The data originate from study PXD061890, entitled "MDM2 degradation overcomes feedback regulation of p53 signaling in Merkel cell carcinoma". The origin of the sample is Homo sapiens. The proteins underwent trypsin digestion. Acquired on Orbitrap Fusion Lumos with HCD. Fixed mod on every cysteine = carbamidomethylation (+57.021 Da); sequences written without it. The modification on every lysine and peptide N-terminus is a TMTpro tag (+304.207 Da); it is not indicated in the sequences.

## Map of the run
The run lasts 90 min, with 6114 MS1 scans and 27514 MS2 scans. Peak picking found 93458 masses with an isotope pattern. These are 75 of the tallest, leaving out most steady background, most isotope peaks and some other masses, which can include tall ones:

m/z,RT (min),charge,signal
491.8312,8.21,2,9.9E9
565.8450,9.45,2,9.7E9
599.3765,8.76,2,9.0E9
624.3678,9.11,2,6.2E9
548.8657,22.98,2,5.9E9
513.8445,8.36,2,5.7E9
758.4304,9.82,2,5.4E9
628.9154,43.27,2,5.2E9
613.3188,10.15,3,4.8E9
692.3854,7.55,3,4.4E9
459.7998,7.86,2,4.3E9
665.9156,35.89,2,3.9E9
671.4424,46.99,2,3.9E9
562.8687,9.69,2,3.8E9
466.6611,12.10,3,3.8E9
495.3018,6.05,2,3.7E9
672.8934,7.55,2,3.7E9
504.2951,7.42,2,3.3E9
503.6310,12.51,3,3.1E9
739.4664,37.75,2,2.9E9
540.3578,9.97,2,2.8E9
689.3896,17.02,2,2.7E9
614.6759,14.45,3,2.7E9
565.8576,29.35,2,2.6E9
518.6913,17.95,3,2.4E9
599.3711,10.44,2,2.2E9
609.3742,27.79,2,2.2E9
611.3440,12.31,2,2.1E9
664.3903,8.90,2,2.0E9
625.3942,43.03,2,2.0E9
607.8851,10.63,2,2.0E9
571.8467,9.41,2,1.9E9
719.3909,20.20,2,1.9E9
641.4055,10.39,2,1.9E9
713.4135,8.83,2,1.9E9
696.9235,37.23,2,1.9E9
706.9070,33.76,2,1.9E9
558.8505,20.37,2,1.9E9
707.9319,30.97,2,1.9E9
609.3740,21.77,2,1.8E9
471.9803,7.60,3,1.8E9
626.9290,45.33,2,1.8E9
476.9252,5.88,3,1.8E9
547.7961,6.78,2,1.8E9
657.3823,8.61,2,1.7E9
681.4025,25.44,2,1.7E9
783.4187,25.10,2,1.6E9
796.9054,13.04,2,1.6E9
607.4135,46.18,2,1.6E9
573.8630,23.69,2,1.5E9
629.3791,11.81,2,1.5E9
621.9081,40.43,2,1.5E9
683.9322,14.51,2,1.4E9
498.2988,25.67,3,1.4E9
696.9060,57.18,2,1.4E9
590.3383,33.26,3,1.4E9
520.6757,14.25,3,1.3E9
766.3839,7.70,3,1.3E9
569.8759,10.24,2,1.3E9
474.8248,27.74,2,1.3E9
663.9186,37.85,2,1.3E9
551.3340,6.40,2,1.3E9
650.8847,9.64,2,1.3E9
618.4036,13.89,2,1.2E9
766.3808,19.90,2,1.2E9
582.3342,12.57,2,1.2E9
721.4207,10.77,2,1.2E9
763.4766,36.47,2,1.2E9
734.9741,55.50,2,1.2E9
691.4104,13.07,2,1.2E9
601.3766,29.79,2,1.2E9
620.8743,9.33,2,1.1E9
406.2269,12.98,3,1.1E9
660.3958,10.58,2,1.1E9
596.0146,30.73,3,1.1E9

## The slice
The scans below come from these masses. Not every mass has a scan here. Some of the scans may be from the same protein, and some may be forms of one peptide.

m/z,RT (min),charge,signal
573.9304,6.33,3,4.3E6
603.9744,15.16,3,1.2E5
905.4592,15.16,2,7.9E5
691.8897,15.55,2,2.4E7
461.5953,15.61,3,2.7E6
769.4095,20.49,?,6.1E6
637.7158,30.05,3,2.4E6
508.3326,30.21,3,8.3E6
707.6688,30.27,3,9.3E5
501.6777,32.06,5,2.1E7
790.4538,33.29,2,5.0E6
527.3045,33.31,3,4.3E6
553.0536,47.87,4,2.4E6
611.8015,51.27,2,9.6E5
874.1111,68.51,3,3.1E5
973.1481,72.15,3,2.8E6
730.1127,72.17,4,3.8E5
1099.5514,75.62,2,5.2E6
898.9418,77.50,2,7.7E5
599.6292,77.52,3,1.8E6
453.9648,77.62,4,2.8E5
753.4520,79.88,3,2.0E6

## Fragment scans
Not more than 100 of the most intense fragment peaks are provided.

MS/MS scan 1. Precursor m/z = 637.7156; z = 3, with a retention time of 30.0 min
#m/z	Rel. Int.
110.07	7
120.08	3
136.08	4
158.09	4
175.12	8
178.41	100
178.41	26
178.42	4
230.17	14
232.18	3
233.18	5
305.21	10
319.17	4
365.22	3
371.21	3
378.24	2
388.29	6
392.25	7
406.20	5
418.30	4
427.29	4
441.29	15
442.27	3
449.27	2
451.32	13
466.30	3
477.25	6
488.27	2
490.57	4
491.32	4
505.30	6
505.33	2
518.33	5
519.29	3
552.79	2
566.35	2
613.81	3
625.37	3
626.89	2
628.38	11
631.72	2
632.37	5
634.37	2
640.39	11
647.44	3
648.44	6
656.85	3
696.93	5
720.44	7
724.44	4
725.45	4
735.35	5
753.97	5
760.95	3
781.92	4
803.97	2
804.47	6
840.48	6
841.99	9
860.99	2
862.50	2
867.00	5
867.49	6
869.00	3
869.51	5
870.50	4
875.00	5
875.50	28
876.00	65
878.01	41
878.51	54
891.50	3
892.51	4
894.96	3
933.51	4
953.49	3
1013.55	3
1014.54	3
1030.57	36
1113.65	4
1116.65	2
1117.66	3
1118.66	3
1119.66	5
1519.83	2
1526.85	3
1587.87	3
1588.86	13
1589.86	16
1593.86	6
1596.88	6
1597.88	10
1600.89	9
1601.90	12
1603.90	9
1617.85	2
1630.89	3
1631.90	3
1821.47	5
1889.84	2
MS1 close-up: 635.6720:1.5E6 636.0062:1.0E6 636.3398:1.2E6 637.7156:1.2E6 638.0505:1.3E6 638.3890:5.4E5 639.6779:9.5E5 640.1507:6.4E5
Annotation: 1030.57 y10, 441.29 b3++, 640.39 b7++, 305.21 whole tag, 175.12 y1, 392.25 b1, 696.93 b8++, 518.33 b5++, 406.20 y4, 632.37 y6, 933.51 y9, 319.17 y3, 158.09 y1-NH3, 519.29 y5, 1014.54 y10-NH3 M+1, 120.08 imm. F, 1013.55 y10-NH3, 449.27 b2, 631.72 p-H2O+++
Assignment: SGKPGPFLLSGSR (very strong, 99%)

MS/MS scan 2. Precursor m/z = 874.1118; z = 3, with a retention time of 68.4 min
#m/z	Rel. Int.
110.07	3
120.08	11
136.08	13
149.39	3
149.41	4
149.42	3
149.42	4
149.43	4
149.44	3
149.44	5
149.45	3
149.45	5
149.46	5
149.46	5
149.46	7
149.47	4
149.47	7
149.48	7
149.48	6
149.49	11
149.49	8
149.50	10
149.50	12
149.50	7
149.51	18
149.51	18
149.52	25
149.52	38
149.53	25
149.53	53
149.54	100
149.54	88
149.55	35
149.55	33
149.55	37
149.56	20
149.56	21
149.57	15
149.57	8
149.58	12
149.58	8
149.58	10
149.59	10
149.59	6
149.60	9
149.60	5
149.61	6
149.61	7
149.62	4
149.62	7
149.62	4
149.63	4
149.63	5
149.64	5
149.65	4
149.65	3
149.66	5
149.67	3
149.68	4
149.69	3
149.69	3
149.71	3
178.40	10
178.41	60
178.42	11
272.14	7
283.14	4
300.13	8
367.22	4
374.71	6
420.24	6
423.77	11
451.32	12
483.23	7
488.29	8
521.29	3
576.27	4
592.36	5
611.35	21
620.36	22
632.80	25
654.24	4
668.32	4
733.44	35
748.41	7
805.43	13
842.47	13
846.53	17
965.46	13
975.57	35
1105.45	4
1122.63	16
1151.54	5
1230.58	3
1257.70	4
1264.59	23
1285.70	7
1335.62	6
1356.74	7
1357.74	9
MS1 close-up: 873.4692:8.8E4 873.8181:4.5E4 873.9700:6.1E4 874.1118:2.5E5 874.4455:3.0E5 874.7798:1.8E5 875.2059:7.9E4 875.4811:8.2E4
Annotation: 975.57 b6, 733.44 b4, 632.80 y7++, 1264.59 y7, 620.36 b3, 611.35 y2, 846.53 b5, 1122.63 b7, 965.46 y5, 805.43 y4, 136.08 imm. Y, 451.32 y1, 120.08 imm. F, 1357.74 b9 M+1, 1285.70 b8, 1356.74 b9, 748.41 y3, 483.23 y5++, 420.24 b1, 374.71 y3++, 1335.62 y8, 1151.54 y6, 592.36 a3, 654.24 P[Oxidation]WCGH internal, 576.27 y6++, 668.32 y8++, 1257.70 a8, 110.07 imm. H, 521.29 b2
Assignment: DTVLLEFYAP[Oxidation]WCGHCK (strong, 90%)

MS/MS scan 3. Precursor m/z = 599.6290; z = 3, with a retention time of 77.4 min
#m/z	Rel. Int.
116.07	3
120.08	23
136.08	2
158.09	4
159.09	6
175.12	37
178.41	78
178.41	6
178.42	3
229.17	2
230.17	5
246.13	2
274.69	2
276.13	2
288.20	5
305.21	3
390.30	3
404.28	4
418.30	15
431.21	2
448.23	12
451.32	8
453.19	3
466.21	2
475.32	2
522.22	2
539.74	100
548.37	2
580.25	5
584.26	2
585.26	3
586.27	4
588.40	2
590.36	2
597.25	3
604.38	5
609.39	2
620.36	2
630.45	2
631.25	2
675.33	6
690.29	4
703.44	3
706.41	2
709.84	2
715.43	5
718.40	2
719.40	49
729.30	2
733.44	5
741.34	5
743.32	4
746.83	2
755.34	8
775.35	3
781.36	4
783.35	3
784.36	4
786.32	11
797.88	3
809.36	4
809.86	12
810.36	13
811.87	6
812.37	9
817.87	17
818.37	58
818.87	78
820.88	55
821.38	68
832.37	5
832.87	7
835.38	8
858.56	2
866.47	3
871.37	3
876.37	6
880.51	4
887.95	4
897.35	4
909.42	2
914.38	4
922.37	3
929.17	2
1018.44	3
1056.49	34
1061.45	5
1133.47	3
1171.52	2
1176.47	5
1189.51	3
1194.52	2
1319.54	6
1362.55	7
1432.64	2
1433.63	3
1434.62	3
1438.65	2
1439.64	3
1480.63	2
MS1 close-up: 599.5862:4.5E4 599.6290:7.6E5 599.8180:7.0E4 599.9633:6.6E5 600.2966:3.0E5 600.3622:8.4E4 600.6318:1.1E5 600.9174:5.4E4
Annotation: 539.74 y8++, 719.40 b3, 175.12 y1, 120.08 imm. F, 418.30 b1, 448.23 y3, 786.32 y6-NH3, 1362.55 y10-NH3, 159.09 imm. W, 1176.47 y9-NH3, 1061.45 y8-NH3, 604.38 b2, 288.20 y2, 158.09 y1-NH3, 690.29 y10++, 914.38 y7-NH3, 305.21 whole tag, 866.47 b4, 390.30 a1, 597.25 y9++, 466.21 y7++, 729.30 y5-NH3, 431.21 y3-NH3
Assignment: LWDFQGFECIR and a sodium ion in place of a proton (+21.982 Da), position not fixed by the fragments (strong, 90%)

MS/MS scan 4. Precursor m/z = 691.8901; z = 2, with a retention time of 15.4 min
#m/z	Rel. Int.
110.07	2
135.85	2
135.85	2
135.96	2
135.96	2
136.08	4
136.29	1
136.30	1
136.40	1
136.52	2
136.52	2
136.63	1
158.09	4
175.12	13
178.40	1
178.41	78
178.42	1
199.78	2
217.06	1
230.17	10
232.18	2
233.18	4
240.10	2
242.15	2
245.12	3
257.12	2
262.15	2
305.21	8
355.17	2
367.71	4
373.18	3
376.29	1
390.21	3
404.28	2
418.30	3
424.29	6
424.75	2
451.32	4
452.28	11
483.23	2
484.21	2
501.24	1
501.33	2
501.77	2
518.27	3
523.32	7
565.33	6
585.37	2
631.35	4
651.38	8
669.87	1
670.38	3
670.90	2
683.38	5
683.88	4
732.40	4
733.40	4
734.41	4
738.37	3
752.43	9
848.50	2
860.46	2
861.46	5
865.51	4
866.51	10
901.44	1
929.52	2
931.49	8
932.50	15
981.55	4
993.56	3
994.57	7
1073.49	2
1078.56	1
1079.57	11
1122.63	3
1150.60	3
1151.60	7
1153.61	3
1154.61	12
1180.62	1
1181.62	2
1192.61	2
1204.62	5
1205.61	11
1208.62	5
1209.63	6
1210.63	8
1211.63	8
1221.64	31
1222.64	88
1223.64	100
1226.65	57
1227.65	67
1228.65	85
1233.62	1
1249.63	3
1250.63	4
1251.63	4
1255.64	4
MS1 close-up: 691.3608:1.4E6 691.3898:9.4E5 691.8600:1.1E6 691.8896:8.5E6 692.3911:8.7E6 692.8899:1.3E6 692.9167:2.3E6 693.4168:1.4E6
Annotation: 175.12 y1, 452.28 b1, 752.43 b4, 931.49 y8, 305.21 whole tag, 651.38 b3, 523.32 b2, 424.29 a1, 734.41 b4-H2O, 865.51 b5, 158.09 y1-NH3, 732.40 y6, 631.35 y5, 245.12 y2-NH3, 390.21 y3, 373.18 y3-NH3, 518.27 y4, 993.56 b6, 262.15 y2, 860.46 y7, 501.24 y4-NH3
Assignment: FAQTLQQSR (strong, 90%)

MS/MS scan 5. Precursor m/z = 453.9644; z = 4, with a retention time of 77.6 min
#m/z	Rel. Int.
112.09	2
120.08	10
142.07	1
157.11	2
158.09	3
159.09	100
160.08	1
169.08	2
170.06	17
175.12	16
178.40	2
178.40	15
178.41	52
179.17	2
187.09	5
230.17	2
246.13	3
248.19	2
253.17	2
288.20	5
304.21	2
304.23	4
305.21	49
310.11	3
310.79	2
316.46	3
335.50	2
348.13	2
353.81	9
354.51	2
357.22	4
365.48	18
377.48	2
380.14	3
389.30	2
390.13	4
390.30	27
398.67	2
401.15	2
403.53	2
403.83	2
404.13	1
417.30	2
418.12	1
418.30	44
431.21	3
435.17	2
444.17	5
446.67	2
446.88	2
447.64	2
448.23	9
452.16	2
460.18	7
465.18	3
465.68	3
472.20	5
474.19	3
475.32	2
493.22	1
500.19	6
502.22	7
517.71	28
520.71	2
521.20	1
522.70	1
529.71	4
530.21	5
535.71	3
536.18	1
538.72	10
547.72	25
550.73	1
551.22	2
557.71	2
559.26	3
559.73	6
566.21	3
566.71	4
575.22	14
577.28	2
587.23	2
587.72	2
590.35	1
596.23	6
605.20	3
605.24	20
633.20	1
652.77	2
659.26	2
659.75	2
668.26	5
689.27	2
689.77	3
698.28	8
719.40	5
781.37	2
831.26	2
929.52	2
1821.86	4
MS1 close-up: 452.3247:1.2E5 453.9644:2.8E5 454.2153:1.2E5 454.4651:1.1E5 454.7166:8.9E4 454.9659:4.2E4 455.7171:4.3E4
Annotation: none
Assignment: unknown

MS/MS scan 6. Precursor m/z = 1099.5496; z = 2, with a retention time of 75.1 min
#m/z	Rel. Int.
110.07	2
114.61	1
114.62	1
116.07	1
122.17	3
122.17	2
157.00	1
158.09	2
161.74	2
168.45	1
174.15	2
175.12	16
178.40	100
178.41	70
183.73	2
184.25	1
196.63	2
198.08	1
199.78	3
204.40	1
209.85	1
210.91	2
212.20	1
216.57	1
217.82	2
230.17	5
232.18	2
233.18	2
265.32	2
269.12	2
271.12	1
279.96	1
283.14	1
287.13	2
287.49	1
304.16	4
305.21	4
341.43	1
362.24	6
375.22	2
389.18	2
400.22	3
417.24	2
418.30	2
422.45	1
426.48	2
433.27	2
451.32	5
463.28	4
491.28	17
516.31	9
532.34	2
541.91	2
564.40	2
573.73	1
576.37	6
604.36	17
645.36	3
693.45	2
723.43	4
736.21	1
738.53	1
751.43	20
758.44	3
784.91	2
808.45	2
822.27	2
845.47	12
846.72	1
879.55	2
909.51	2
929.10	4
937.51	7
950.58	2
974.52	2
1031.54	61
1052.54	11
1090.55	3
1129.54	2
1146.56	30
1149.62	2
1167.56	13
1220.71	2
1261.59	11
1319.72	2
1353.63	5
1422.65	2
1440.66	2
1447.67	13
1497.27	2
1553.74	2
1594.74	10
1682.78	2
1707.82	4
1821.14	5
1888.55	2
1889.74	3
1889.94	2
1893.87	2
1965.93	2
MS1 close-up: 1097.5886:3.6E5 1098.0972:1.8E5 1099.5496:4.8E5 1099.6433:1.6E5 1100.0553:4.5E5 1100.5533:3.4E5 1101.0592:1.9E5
Annotation: 1031.54 y9, 1146.56 y10, 751.43 b4, 604.36 b3, 491.28 b2, 175.12 y1, 1167.56 b7, 1447.67 y12, 845.47 y7, 1261.59 y11, 1052.54 b6, 1594.74 y13, 516.31 y4, 937.51 b5, 576.37 a3, 362.24 b1, 1353.63 b9, 304.16 y2, 1707.82 y14, 463.28 a2, 723.43 a4, 305.21 whole tag, 758.44 y6, 645.36 y5, 1090.55 p-H2O++, 400.22 y3-NH3, 1440.66 b10, 1682.78 b12, 1422.65 b10-H2O, 1129.54 y10-NH3, 287.13 y2-NH3, 417.24 y3, 974.52 y8, 909.51 a5, 158.09 y1-NH3, 1553.74 b11
Assignment: GELFWDDGESLEVLER (very strong, 99%)
Looks chimeric with: GAVFEGLGNVASVELK, 2+, precursor 1099.64. Ions: 433.27 b2, 451.32 y1, 532.34 b3, 564.40 y2, 693.45 y3, 808.45 b5, 879.55 y5, 1149.62 b9, 1220.71 y9, 1319.72 b11

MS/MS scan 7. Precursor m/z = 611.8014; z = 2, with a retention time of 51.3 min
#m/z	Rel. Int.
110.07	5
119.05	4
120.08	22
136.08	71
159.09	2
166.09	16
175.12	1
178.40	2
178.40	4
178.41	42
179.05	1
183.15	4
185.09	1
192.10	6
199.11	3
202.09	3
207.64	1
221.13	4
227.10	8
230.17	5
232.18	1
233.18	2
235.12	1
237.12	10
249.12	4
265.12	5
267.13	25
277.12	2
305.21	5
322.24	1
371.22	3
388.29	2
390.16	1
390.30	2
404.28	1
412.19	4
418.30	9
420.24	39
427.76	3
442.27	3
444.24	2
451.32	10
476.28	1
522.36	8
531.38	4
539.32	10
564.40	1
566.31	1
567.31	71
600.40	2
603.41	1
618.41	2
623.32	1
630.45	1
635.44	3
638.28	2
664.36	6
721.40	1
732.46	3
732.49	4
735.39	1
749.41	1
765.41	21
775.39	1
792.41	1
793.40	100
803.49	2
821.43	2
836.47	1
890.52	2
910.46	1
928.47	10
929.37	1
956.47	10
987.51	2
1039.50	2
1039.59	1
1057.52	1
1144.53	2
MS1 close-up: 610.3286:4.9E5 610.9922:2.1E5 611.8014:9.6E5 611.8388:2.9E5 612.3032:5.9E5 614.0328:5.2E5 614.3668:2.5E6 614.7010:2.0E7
Annotation: 793.40 b4, 567.31 b2, 136.08 imm. Y, 420.24 b1, 267.13 y2, 120.08 imm. F, 765.41 a4, 166.09 y1, 928.47 a5, 956.47 b5, 237.12 YT-CO internal, 539.32 a2, 227.10 PE internal, 664.36 b3, 305.21 whole tag, 265.12 YT internal, 412.19 y3-H2O, 249.12 y2-H2O, 199.11 PE-CO internal, 638.28 y5-H2O, 1039.50 b6-H2O, 390.16 PEY internal, 1057.52 b6, 775.39 b4-H2O
Assignment: DFPEYTF (very strong, 98%)

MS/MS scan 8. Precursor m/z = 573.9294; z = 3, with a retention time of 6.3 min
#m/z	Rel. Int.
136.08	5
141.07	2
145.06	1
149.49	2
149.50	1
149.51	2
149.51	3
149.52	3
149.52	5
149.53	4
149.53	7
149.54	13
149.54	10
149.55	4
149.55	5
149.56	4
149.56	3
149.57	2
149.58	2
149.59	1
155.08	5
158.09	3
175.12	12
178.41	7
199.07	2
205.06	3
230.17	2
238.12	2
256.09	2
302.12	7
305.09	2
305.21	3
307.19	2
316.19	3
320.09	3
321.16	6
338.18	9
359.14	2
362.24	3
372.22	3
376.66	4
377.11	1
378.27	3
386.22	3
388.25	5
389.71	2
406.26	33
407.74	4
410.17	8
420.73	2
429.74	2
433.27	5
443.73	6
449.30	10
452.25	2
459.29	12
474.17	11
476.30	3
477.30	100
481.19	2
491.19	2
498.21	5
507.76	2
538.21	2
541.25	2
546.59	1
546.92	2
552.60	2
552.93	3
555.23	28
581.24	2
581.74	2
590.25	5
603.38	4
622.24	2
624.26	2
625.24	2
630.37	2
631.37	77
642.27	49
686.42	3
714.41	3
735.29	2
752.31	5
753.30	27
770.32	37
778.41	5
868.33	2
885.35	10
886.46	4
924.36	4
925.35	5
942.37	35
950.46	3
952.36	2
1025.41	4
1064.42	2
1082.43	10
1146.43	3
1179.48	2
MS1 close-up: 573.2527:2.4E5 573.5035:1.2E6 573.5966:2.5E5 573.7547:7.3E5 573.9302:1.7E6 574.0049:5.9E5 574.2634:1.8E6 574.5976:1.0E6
Annotation: 477.30 b2, 631.37 b4, 642.27 y5, 770.32 y6, 942.37 y8, 406.26 b1, 555.23 y4, 753.30 y6-NH3, 175.12 y1, 459.29 b2-H2O, 474.17 PGM[Oxidation]GD internal, 449.30 a2, 1082.43 y10-CH4SO, 885.35 y7, 338.18 y2, 302.12 PGM[Oxidation] internal, 321.16 y2-NH3, 590.25 y11-CH4SO++, 778.41 b5, 155.08 PG internal, 752.31 y6-H2O, 925.35 y8-NH3, 136.08 imm. Y, 498.21 y3, 376.66 y6-H2O++, 886.46 b7-CH4SO, 924.36 y8-H2O, 603.38 a4, 1025.41 y9-CH4SO, 205.06 GM[Oxidation] internal, 950.46 b7, 158.09 y1-NH3, 305.21 whole tag, 552.93 p-CH4SO+++ M+1, 714.41 b5-CH4SO, 1146.43 y10, 378.27 a1, 320.09 M[Oxidation]GD internal, 481.19 y3-NH3, 359.14 PGM[Oxidation]G internal, 1179.48 y11-CH4SO, 305.09 SGC internal, 625.24 y5-NH3, 552.60 p-CH4SO+++, 624.26 y5-H2O, 538.21 y4-NH3, 622.24 y11++, 868.33 y7-NH3, 377.11 GM[Oxidation]GD internal, 145.06 SG internal
Assignment: TAPGM[Oxidation]GDQSGCYR (very strong, 99%)

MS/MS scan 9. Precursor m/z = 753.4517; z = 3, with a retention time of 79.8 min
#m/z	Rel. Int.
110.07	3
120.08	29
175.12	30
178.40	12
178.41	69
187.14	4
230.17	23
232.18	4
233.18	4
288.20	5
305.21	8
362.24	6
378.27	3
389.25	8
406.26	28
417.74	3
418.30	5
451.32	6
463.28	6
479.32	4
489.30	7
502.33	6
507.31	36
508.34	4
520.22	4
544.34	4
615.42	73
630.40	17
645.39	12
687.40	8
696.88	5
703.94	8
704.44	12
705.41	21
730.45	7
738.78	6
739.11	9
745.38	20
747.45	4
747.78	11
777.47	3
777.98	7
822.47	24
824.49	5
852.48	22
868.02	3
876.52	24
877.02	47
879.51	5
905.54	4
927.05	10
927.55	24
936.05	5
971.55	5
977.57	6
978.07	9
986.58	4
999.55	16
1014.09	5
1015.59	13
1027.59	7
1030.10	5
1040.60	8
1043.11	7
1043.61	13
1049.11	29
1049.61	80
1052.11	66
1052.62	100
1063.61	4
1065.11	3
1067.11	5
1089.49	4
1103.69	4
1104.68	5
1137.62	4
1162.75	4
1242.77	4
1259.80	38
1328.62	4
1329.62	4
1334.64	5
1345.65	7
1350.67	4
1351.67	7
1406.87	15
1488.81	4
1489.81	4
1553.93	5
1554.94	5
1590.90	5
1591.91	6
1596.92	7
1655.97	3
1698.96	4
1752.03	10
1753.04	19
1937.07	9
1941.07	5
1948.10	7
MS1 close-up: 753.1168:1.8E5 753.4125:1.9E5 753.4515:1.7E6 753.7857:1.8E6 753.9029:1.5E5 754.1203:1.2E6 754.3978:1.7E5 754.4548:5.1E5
Annotation: 615.42 y5, 877.02 y12++ M+1, 1259.80 y8, 507.31 b2, 175.12 y1, 120.08 imm. F, 406.26 b1, 876.52 y12++, 822.47 b9++, 852.48 b5, 705.41 b4, 1753.04 y12 M+1, 630.40 y8++, 999.55 b6, 1406.87 y9, 645.39 PKD internal, 704.44 y9++ M+1, 747.78 p-NH3+++, 927.05 y13++, 1752.03 y12, 978.07 b12-NH3++ M+1, 305.21 whole tag, 703.94 y9++, 389.25 y3, 687.40 b4-H2O, 489.30 b2-H2O, 730.45 y6, 977.57 b12-NH3++, 502.33 y4, 288.20 y2, 1554.94 y10 M+1, 824.49 a5, 1553.93 y10, 971.55 a6, 1162.75 y7, 747.45 p-H2O+++, 479.32 a2, 1242.77 y8-NH3, 777.47 y10++, 378.27 a1
Assignment: TTPTFFPKDILTLR (very strong, 99%)

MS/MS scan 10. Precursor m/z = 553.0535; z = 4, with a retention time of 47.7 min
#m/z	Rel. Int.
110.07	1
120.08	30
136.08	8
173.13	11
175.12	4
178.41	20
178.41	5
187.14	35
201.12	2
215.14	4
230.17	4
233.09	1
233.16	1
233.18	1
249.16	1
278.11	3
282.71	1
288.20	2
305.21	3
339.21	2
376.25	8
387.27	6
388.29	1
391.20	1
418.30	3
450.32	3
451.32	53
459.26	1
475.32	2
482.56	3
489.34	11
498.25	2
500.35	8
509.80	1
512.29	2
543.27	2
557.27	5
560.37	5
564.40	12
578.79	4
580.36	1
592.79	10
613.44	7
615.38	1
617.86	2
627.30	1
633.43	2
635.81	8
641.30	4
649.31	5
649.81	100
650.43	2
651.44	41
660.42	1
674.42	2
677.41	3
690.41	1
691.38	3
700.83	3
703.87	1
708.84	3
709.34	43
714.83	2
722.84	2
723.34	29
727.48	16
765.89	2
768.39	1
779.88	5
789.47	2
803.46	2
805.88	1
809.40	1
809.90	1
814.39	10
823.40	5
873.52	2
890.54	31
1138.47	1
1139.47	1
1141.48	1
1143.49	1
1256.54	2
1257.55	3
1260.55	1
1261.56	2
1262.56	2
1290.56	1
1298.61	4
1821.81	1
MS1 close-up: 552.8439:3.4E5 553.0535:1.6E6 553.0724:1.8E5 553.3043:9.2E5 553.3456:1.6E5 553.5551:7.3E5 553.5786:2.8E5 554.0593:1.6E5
Annotation: none
Assignment: unidentified

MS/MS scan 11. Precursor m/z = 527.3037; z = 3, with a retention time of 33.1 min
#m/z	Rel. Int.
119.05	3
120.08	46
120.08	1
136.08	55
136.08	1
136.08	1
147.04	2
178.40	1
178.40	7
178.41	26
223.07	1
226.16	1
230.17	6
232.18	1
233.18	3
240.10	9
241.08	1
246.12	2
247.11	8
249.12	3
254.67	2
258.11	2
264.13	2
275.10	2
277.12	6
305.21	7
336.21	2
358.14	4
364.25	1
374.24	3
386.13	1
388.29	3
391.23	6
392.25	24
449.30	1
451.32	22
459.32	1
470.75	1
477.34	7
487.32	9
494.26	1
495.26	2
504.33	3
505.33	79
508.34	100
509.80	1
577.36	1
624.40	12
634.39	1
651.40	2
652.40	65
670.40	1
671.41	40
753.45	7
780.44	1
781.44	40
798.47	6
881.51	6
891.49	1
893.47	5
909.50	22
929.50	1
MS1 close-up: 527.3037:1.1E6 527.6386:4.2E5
Annotation: 508.34 y2, 505.33 b2, 652.40 b3, 136.08 imm. Y, 120.08 imm. F, 671.41 y3, 781.44 b4, 392.25 b1, 909.50 b5, 451.32 y1, 624.40 a3, 240.10 EQ-H2O internal, 487.32 b2-H2O, 477.34 a2, 753.45 a4, 305.21 whole tag, 277.12 FE internal, 881.51 a5, 249.12 FE-CO internal, 258.11 EQ internal, 336.21 y3++, 254.67 y2++, 226.16 y1++, 364.25 a1, 891.49 b5-H2O, 634.39 b3-H2O
Assignment: SLFEQYGK (very strong, 99%)

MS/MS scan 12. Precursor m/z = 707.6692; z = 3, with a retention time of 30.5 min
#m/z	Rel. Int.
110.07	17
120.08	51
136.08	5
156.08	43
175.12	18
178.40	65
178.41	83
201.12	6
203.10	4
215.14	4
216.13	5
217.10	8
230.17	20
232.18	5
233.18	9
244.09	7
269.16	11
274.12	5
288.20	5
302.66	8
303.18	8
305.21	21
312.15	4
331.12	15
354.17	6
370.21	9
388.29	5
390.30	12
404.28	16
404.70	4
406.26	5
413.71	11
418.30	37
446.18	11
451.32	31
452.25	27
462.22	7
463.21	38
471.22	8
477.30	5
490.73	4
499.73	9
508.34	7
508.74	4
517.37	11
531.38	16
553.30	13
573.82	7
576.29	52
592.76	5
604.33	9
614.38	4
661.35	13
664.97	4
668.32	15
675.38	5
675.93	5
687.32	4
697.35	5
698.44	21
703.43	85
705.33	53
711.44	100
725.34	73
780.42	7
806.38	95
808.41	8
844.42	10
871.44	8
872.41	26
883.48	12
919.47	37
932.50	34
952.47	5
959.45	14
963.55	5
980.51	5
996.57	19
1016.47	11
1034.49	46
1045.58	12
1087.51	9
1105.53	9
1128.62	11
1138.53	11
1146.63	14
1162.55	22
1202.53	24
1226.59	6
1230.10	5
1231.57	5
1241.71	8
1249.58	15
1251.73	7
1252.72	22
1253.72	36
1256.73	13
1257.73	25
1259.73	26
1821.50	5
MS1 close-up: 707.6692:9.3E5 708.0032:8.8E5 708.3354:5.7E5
Annotation: 806.38 y6, 725.34 b4, 705.33 y5, 576.29 y4, 120.08 imm. F, 1034.49 y8, 463.21 y3, 919.47 y7, 452.25 b1, 872.41 b5, 1202.53 b9, 1162.55 y10, 305.21 whole tag, 175.12 y1, 331.12 SGAD internal, 1249.58 y11, 668.32 b3, 959.45 b6, 553.30 b2, 661.35 b4-CH4SO, 446.18 y3-NH3, 1138.53 b9-CH4SO, 1016.47 b7, 844.42 a5, 1087.51 b8, 604.33 b3-CH4SO, 1105.53 y9, 808.41 b5-CH4SO, 303.18 y2, 244.09 GAD internal, 697.35 a4, 952.47 b7-CH4SO, 1231.57 y11-H2O, 687.32 y5-H2O
Assignment: M[Oxidation]TN[Deamidated]GFSGADLTEICQR (very strong, 99%)

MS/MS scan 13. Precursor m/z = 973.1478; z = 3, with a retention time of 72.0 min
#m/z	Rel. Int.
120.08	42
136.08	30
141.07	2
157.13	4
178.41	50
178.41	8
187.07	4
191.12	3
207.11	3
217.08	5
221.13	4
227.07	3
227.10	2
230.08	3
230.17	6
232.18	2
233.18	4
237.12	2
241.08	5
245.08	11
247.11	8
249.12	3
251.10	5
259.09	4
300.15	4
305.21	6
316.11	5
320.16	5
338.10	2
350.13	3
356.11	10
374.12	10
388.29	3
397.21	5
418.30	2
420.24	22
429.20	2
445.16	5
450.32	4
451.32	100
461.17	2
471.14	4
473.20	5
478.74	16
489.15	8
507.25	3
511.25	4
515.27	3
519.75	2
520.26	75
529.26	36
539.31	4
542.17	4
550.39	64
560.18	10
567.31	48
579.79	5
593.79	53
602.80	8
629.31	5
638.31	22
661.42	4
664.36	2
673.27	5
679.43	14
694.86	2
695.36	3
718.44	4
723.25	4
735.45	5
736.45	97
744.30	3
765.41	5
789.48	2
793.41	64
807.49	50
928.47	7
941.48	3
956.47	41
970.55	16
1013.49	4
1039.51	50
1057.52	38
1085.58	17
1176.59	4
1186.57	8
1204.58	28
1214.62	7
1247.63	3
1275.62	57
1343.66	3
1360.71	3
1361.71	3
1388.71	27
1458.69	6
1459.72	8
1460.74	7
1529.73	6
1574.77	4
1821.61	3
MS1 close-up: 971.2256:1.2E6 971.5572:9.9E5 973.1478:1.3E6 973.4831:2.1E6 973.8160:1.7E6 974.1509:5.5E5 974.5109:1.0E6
Relative to scan 7, the neutral mass is about 1694.83 Da heavier. Recurring here: that scan's b1, b2, b3, b4, b5 and b6.
Annotation: 451.32 y1, 736.45 y4, 793.41 b4, 550.39 y2, 1275.62 b8, 1039.51 b6-H2O, 807.49 y5, 567.31 b2, 120.08 imm. F, 956.47 b5, 1057.52 b6, 136.08 imm. Y, 1204.58 b7, 1388.71 b9, 420.24 b1, 1085.58 y7, 970.55 y6, 679.43 y3, 245.08 DE internal, 374.12 DEE internal, 356.11 DEE-H2O internal, 1186.57 b7-H2O, 489.15 DEED internal, 1214.62 y8, 928.47 a5, 1458.69 y10, 1529.73 y11, 305.21 whole tag, 765.41 a4, 316.11 ADE internal, 241.08 EE-H2O internal, 320.16 TFA internal, 217.08 DE-CO internal, 445.16 ADEE internal, 187.07 AD internal, 539.31 a2, 718.44 y4-H2O, 221.13 TF-CO internal, 1176.59 a7, 661.42 y3-H2O, 259.09 EE internal, 1574.77 b11, 300.15 IAD internal, 249.12 TF internal, 1247.63 a8, 1343.66 y9, 1361.71 a9 M+1, 350.13 DYA internal, 227.07 DE-H2O internal, 1360.71 a9, 664.36 b3, 789.48 y5-H2O, 429.20 IADE internal, 227.10 PE internal
Assignment: DFPEYTFAIADEEDYAGEVK (very strong, 99%)

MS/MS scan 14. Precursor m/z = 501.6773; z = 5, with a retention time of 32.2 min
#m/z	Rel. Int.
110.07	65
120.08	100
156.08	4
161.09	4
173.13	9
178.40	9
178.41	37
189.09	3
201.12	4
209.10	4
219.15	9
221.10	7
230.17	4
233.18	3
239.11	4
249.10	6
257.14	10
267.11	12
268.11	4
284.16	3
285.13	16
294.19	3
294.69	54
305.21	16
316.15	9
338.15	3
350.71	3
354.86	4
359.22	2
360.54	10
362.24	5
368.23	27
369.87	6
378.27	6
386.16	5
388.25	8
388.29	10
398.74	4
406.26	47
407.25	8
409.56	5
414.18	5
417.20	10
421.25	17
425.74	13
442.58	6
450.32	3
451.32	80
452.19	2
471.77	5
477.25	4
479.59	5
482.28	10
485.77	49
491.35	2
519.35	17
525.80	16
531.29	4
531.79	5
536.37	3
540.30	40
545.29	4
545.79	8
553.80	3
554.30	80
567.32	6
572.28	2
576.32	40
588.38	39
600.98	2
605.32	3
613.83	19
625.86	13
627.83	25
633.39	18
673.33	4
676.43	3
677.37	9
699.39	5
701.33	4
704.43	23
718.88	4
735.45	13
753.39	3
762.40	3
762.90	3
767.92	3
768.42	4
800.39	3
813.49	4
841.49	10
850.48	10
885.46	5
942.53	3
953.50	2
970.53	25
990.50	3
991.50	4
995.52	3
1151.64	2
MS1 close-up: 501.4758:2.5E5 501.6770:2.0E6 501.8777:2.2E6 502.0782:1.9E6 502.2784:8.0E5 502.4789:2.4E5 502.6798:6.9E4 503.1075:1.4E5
Annotation: 120.08 imm. F, 451.32 y1, 554.30 b7++, 110.07 imm. H, 294.69 y2++, 485.77 b6++, 406.26 b1, 576.32 y7++, 588.38 y2, 368.23 y3++, 627.83 b8++, 970.53 b6, 704.43 b4, 633.39 b3, 421.25 b5++, 519.35 b2, 285.13 HF internal, 305.21 whole tag, 525.80 y6++, 425.74 y4++, 735.45 y3, 625.86 y8++, 267.11 HE internal, 417.20 TSLD internal, 257.14 HF-CO internal, 482.28 y5++, 850.48 y4, 841.49 b5, 173.13 VT-CO internal, 677.37 b9++, 316.15 SLD internal, 545.79 b7-NH3++, 369.87 b7+++, 249.10 HE-H2O internal, 567.32 y7-H2O++, 378.27 a1, 699.39 y9++, 414.18 EHF internal, 885.46 b13++, 545.29 b7-H2O++, 161.09 TS-CO internal, 477.25 b6-NH3++, 201.12 VT internal, 813.49 a5, 718.88 b10-H2O++, 209.10 AH internal, 768.42 y10++ M+1, 239.11 HE-CO internal, 284.16 y4+++, 189.09 TS internal, 767.92 y10++, 676.43 a4, 942.53 a6, 762.90 b11-H2O++ M+1, 338.15 AHE internal, 762.40 b11-H2O++, 600.98 y12+++, 1151.64 y7, 953.50 b6-NH3, 491.35 a2, 452.19 NAHE internal
Assignment: TLNAHEHFVTSLDFHK (very strong, 99%)

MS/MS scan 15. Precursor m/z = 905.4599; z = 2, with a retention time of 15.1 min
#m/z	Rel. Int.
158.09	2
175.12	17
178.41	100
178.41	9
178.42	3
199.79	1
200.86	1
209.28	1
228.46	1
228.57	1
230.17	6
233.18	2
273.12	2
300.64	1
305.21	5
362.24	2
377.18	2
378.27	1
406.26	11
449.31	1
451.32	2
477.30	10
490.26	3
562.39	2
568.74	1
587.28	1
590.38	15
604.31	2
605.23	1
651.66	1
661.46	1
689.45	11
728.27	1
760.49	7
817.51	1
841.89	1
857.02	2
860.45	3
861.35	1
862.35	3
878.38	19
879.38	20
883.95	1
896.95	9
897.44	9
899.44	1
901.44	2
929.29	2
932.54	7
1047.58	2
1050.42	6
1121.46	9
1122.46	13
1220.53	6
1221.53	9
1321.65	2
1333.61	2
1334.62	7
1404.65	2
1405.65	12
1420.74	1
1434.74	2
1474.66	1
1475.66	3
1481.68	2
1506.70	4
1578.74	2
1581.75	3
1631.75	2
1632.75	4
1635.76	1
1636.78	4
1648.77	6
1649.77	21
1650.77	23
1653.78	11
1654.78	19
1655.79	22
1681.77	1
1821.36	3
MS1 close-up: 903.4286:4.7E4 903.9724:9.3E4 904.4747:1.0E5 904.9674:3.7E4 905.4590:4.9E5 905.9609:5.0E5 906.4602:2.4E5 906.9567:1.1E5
Annotation: 879.38 y7 M+1, 878.38 y7, 175.12 y1, 590.38 b3, 689.45 b4, 406.26 b1, 477.30 b2, 1121.46 y10, 932.54 b7, 760.49 b5, 1050.42 y9, 1220.53 y11, 305.21 whole tag, 490.26 y4, 562.39 a3, 604.31 y5, 158.09 y1-NH3, 377.18 y3, 273.12 y2-NH3, 1404.65 y13, 1333.61 y12, 587.28 y5-NH3, 861.35 y7-NH3, 817.51 b6, 661.46 a4, 378.27 a1, 449.31 a2
Assignment: TALVAGDNCNLSDR (very strong, 99%)

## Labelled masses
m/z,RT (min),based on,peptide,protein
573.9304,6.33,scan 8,TAPGM[Oxidation]GDQSGCYR,RBM4 (or a close relative)
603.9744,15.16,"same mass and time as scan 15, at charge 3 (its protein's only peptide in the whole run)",TALVAGDNCNLSDR,USP42 (rests on one peptide)
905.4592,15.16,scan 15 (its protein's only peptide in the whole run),TALVAGDNCNLSDR,USP42 (rests on one peptide)
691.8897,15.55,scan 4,FAQTLQQSR,VCP
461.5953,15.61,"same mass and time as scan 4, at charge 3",FAQTLQQSR,VCP
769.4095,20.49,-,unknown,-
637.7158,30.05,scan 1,SGKPGPFLLSGSR,PAFAH1B1
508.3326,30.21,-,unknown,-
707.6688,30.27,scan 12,M[Oxidation]TN[Deamidated]GFSGADLTEICQR,VCP
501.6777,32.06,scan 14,TLNAHEHFVTSLDFHK,PAFAH1B1
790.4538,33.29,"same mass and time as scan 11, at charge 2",SLFEQYGK,RBM4 (or a close relative)
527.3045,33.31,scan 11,SLFEQYGK,RBM4 (or a close relative)
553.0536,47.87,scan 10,unknown,-
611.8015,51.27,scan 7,DFPEYTF,PDIA4
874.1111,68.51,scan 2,DTVLLEFYAP[Oxidation]WCGHCK,PDIA4
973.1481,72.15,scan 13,DFPEYTFAIADEEDYAGEVK,PDIA4
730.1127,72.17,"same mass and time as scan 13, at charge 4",DFPEYTFAIADEEDYAGEVK,PDIA4
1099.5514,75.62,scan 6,GELFWDDGESLEVLER,GAA
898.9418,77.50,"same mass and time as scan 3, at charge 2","LWDFQGFECIR, carrying a sodium ion in place of a proton (+21.982 Da) at an undetermined site",PAFAH1B1
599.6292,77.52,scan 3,"LWDFQGFECIR and a sodium ion in place of a proton (+21.982 Da), position not fixed by the fragments",PAFAH1B1
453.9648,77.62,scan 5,unknown,-
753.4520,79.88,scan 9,TTPTFFPKDILTLR,GAA

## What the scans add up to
- Scans 1, 3 and 14: 3 peptides of Platelet-activating factor acetylhydrolase IB subunit beta (PAFAH1B1, P43034). These scans cover residues 176-186, 304-316 and 375-390 of its 410 residues.
- Scans 2, 7 and 13: 3 peptides of Protein disulfide-isomerase A4 (PDIA4, P13667). These scans cover residues 80-95 and 444-463 of its 645 residues.
- Scans 4 and 12: 2 peptides of Transitional endoplasmic reticulum ATPase (VCP, P55072). These scans cover residues 678-693 and 758-766 of its 806 residues.
- Scans 6 and 9: 2 peptides of Lysosomal alpha-glucosidase (GAA, P10253). These scans cover residues 155-168 and 855-870 of its 952 residues.
- Scans 8 and 11: 2 peptides of RNA-binding protein 4 (RBM4, Q9BWF3). These scans cover residues 20-27 and 152-164 of its 364 residues. Each could also come from a close relative.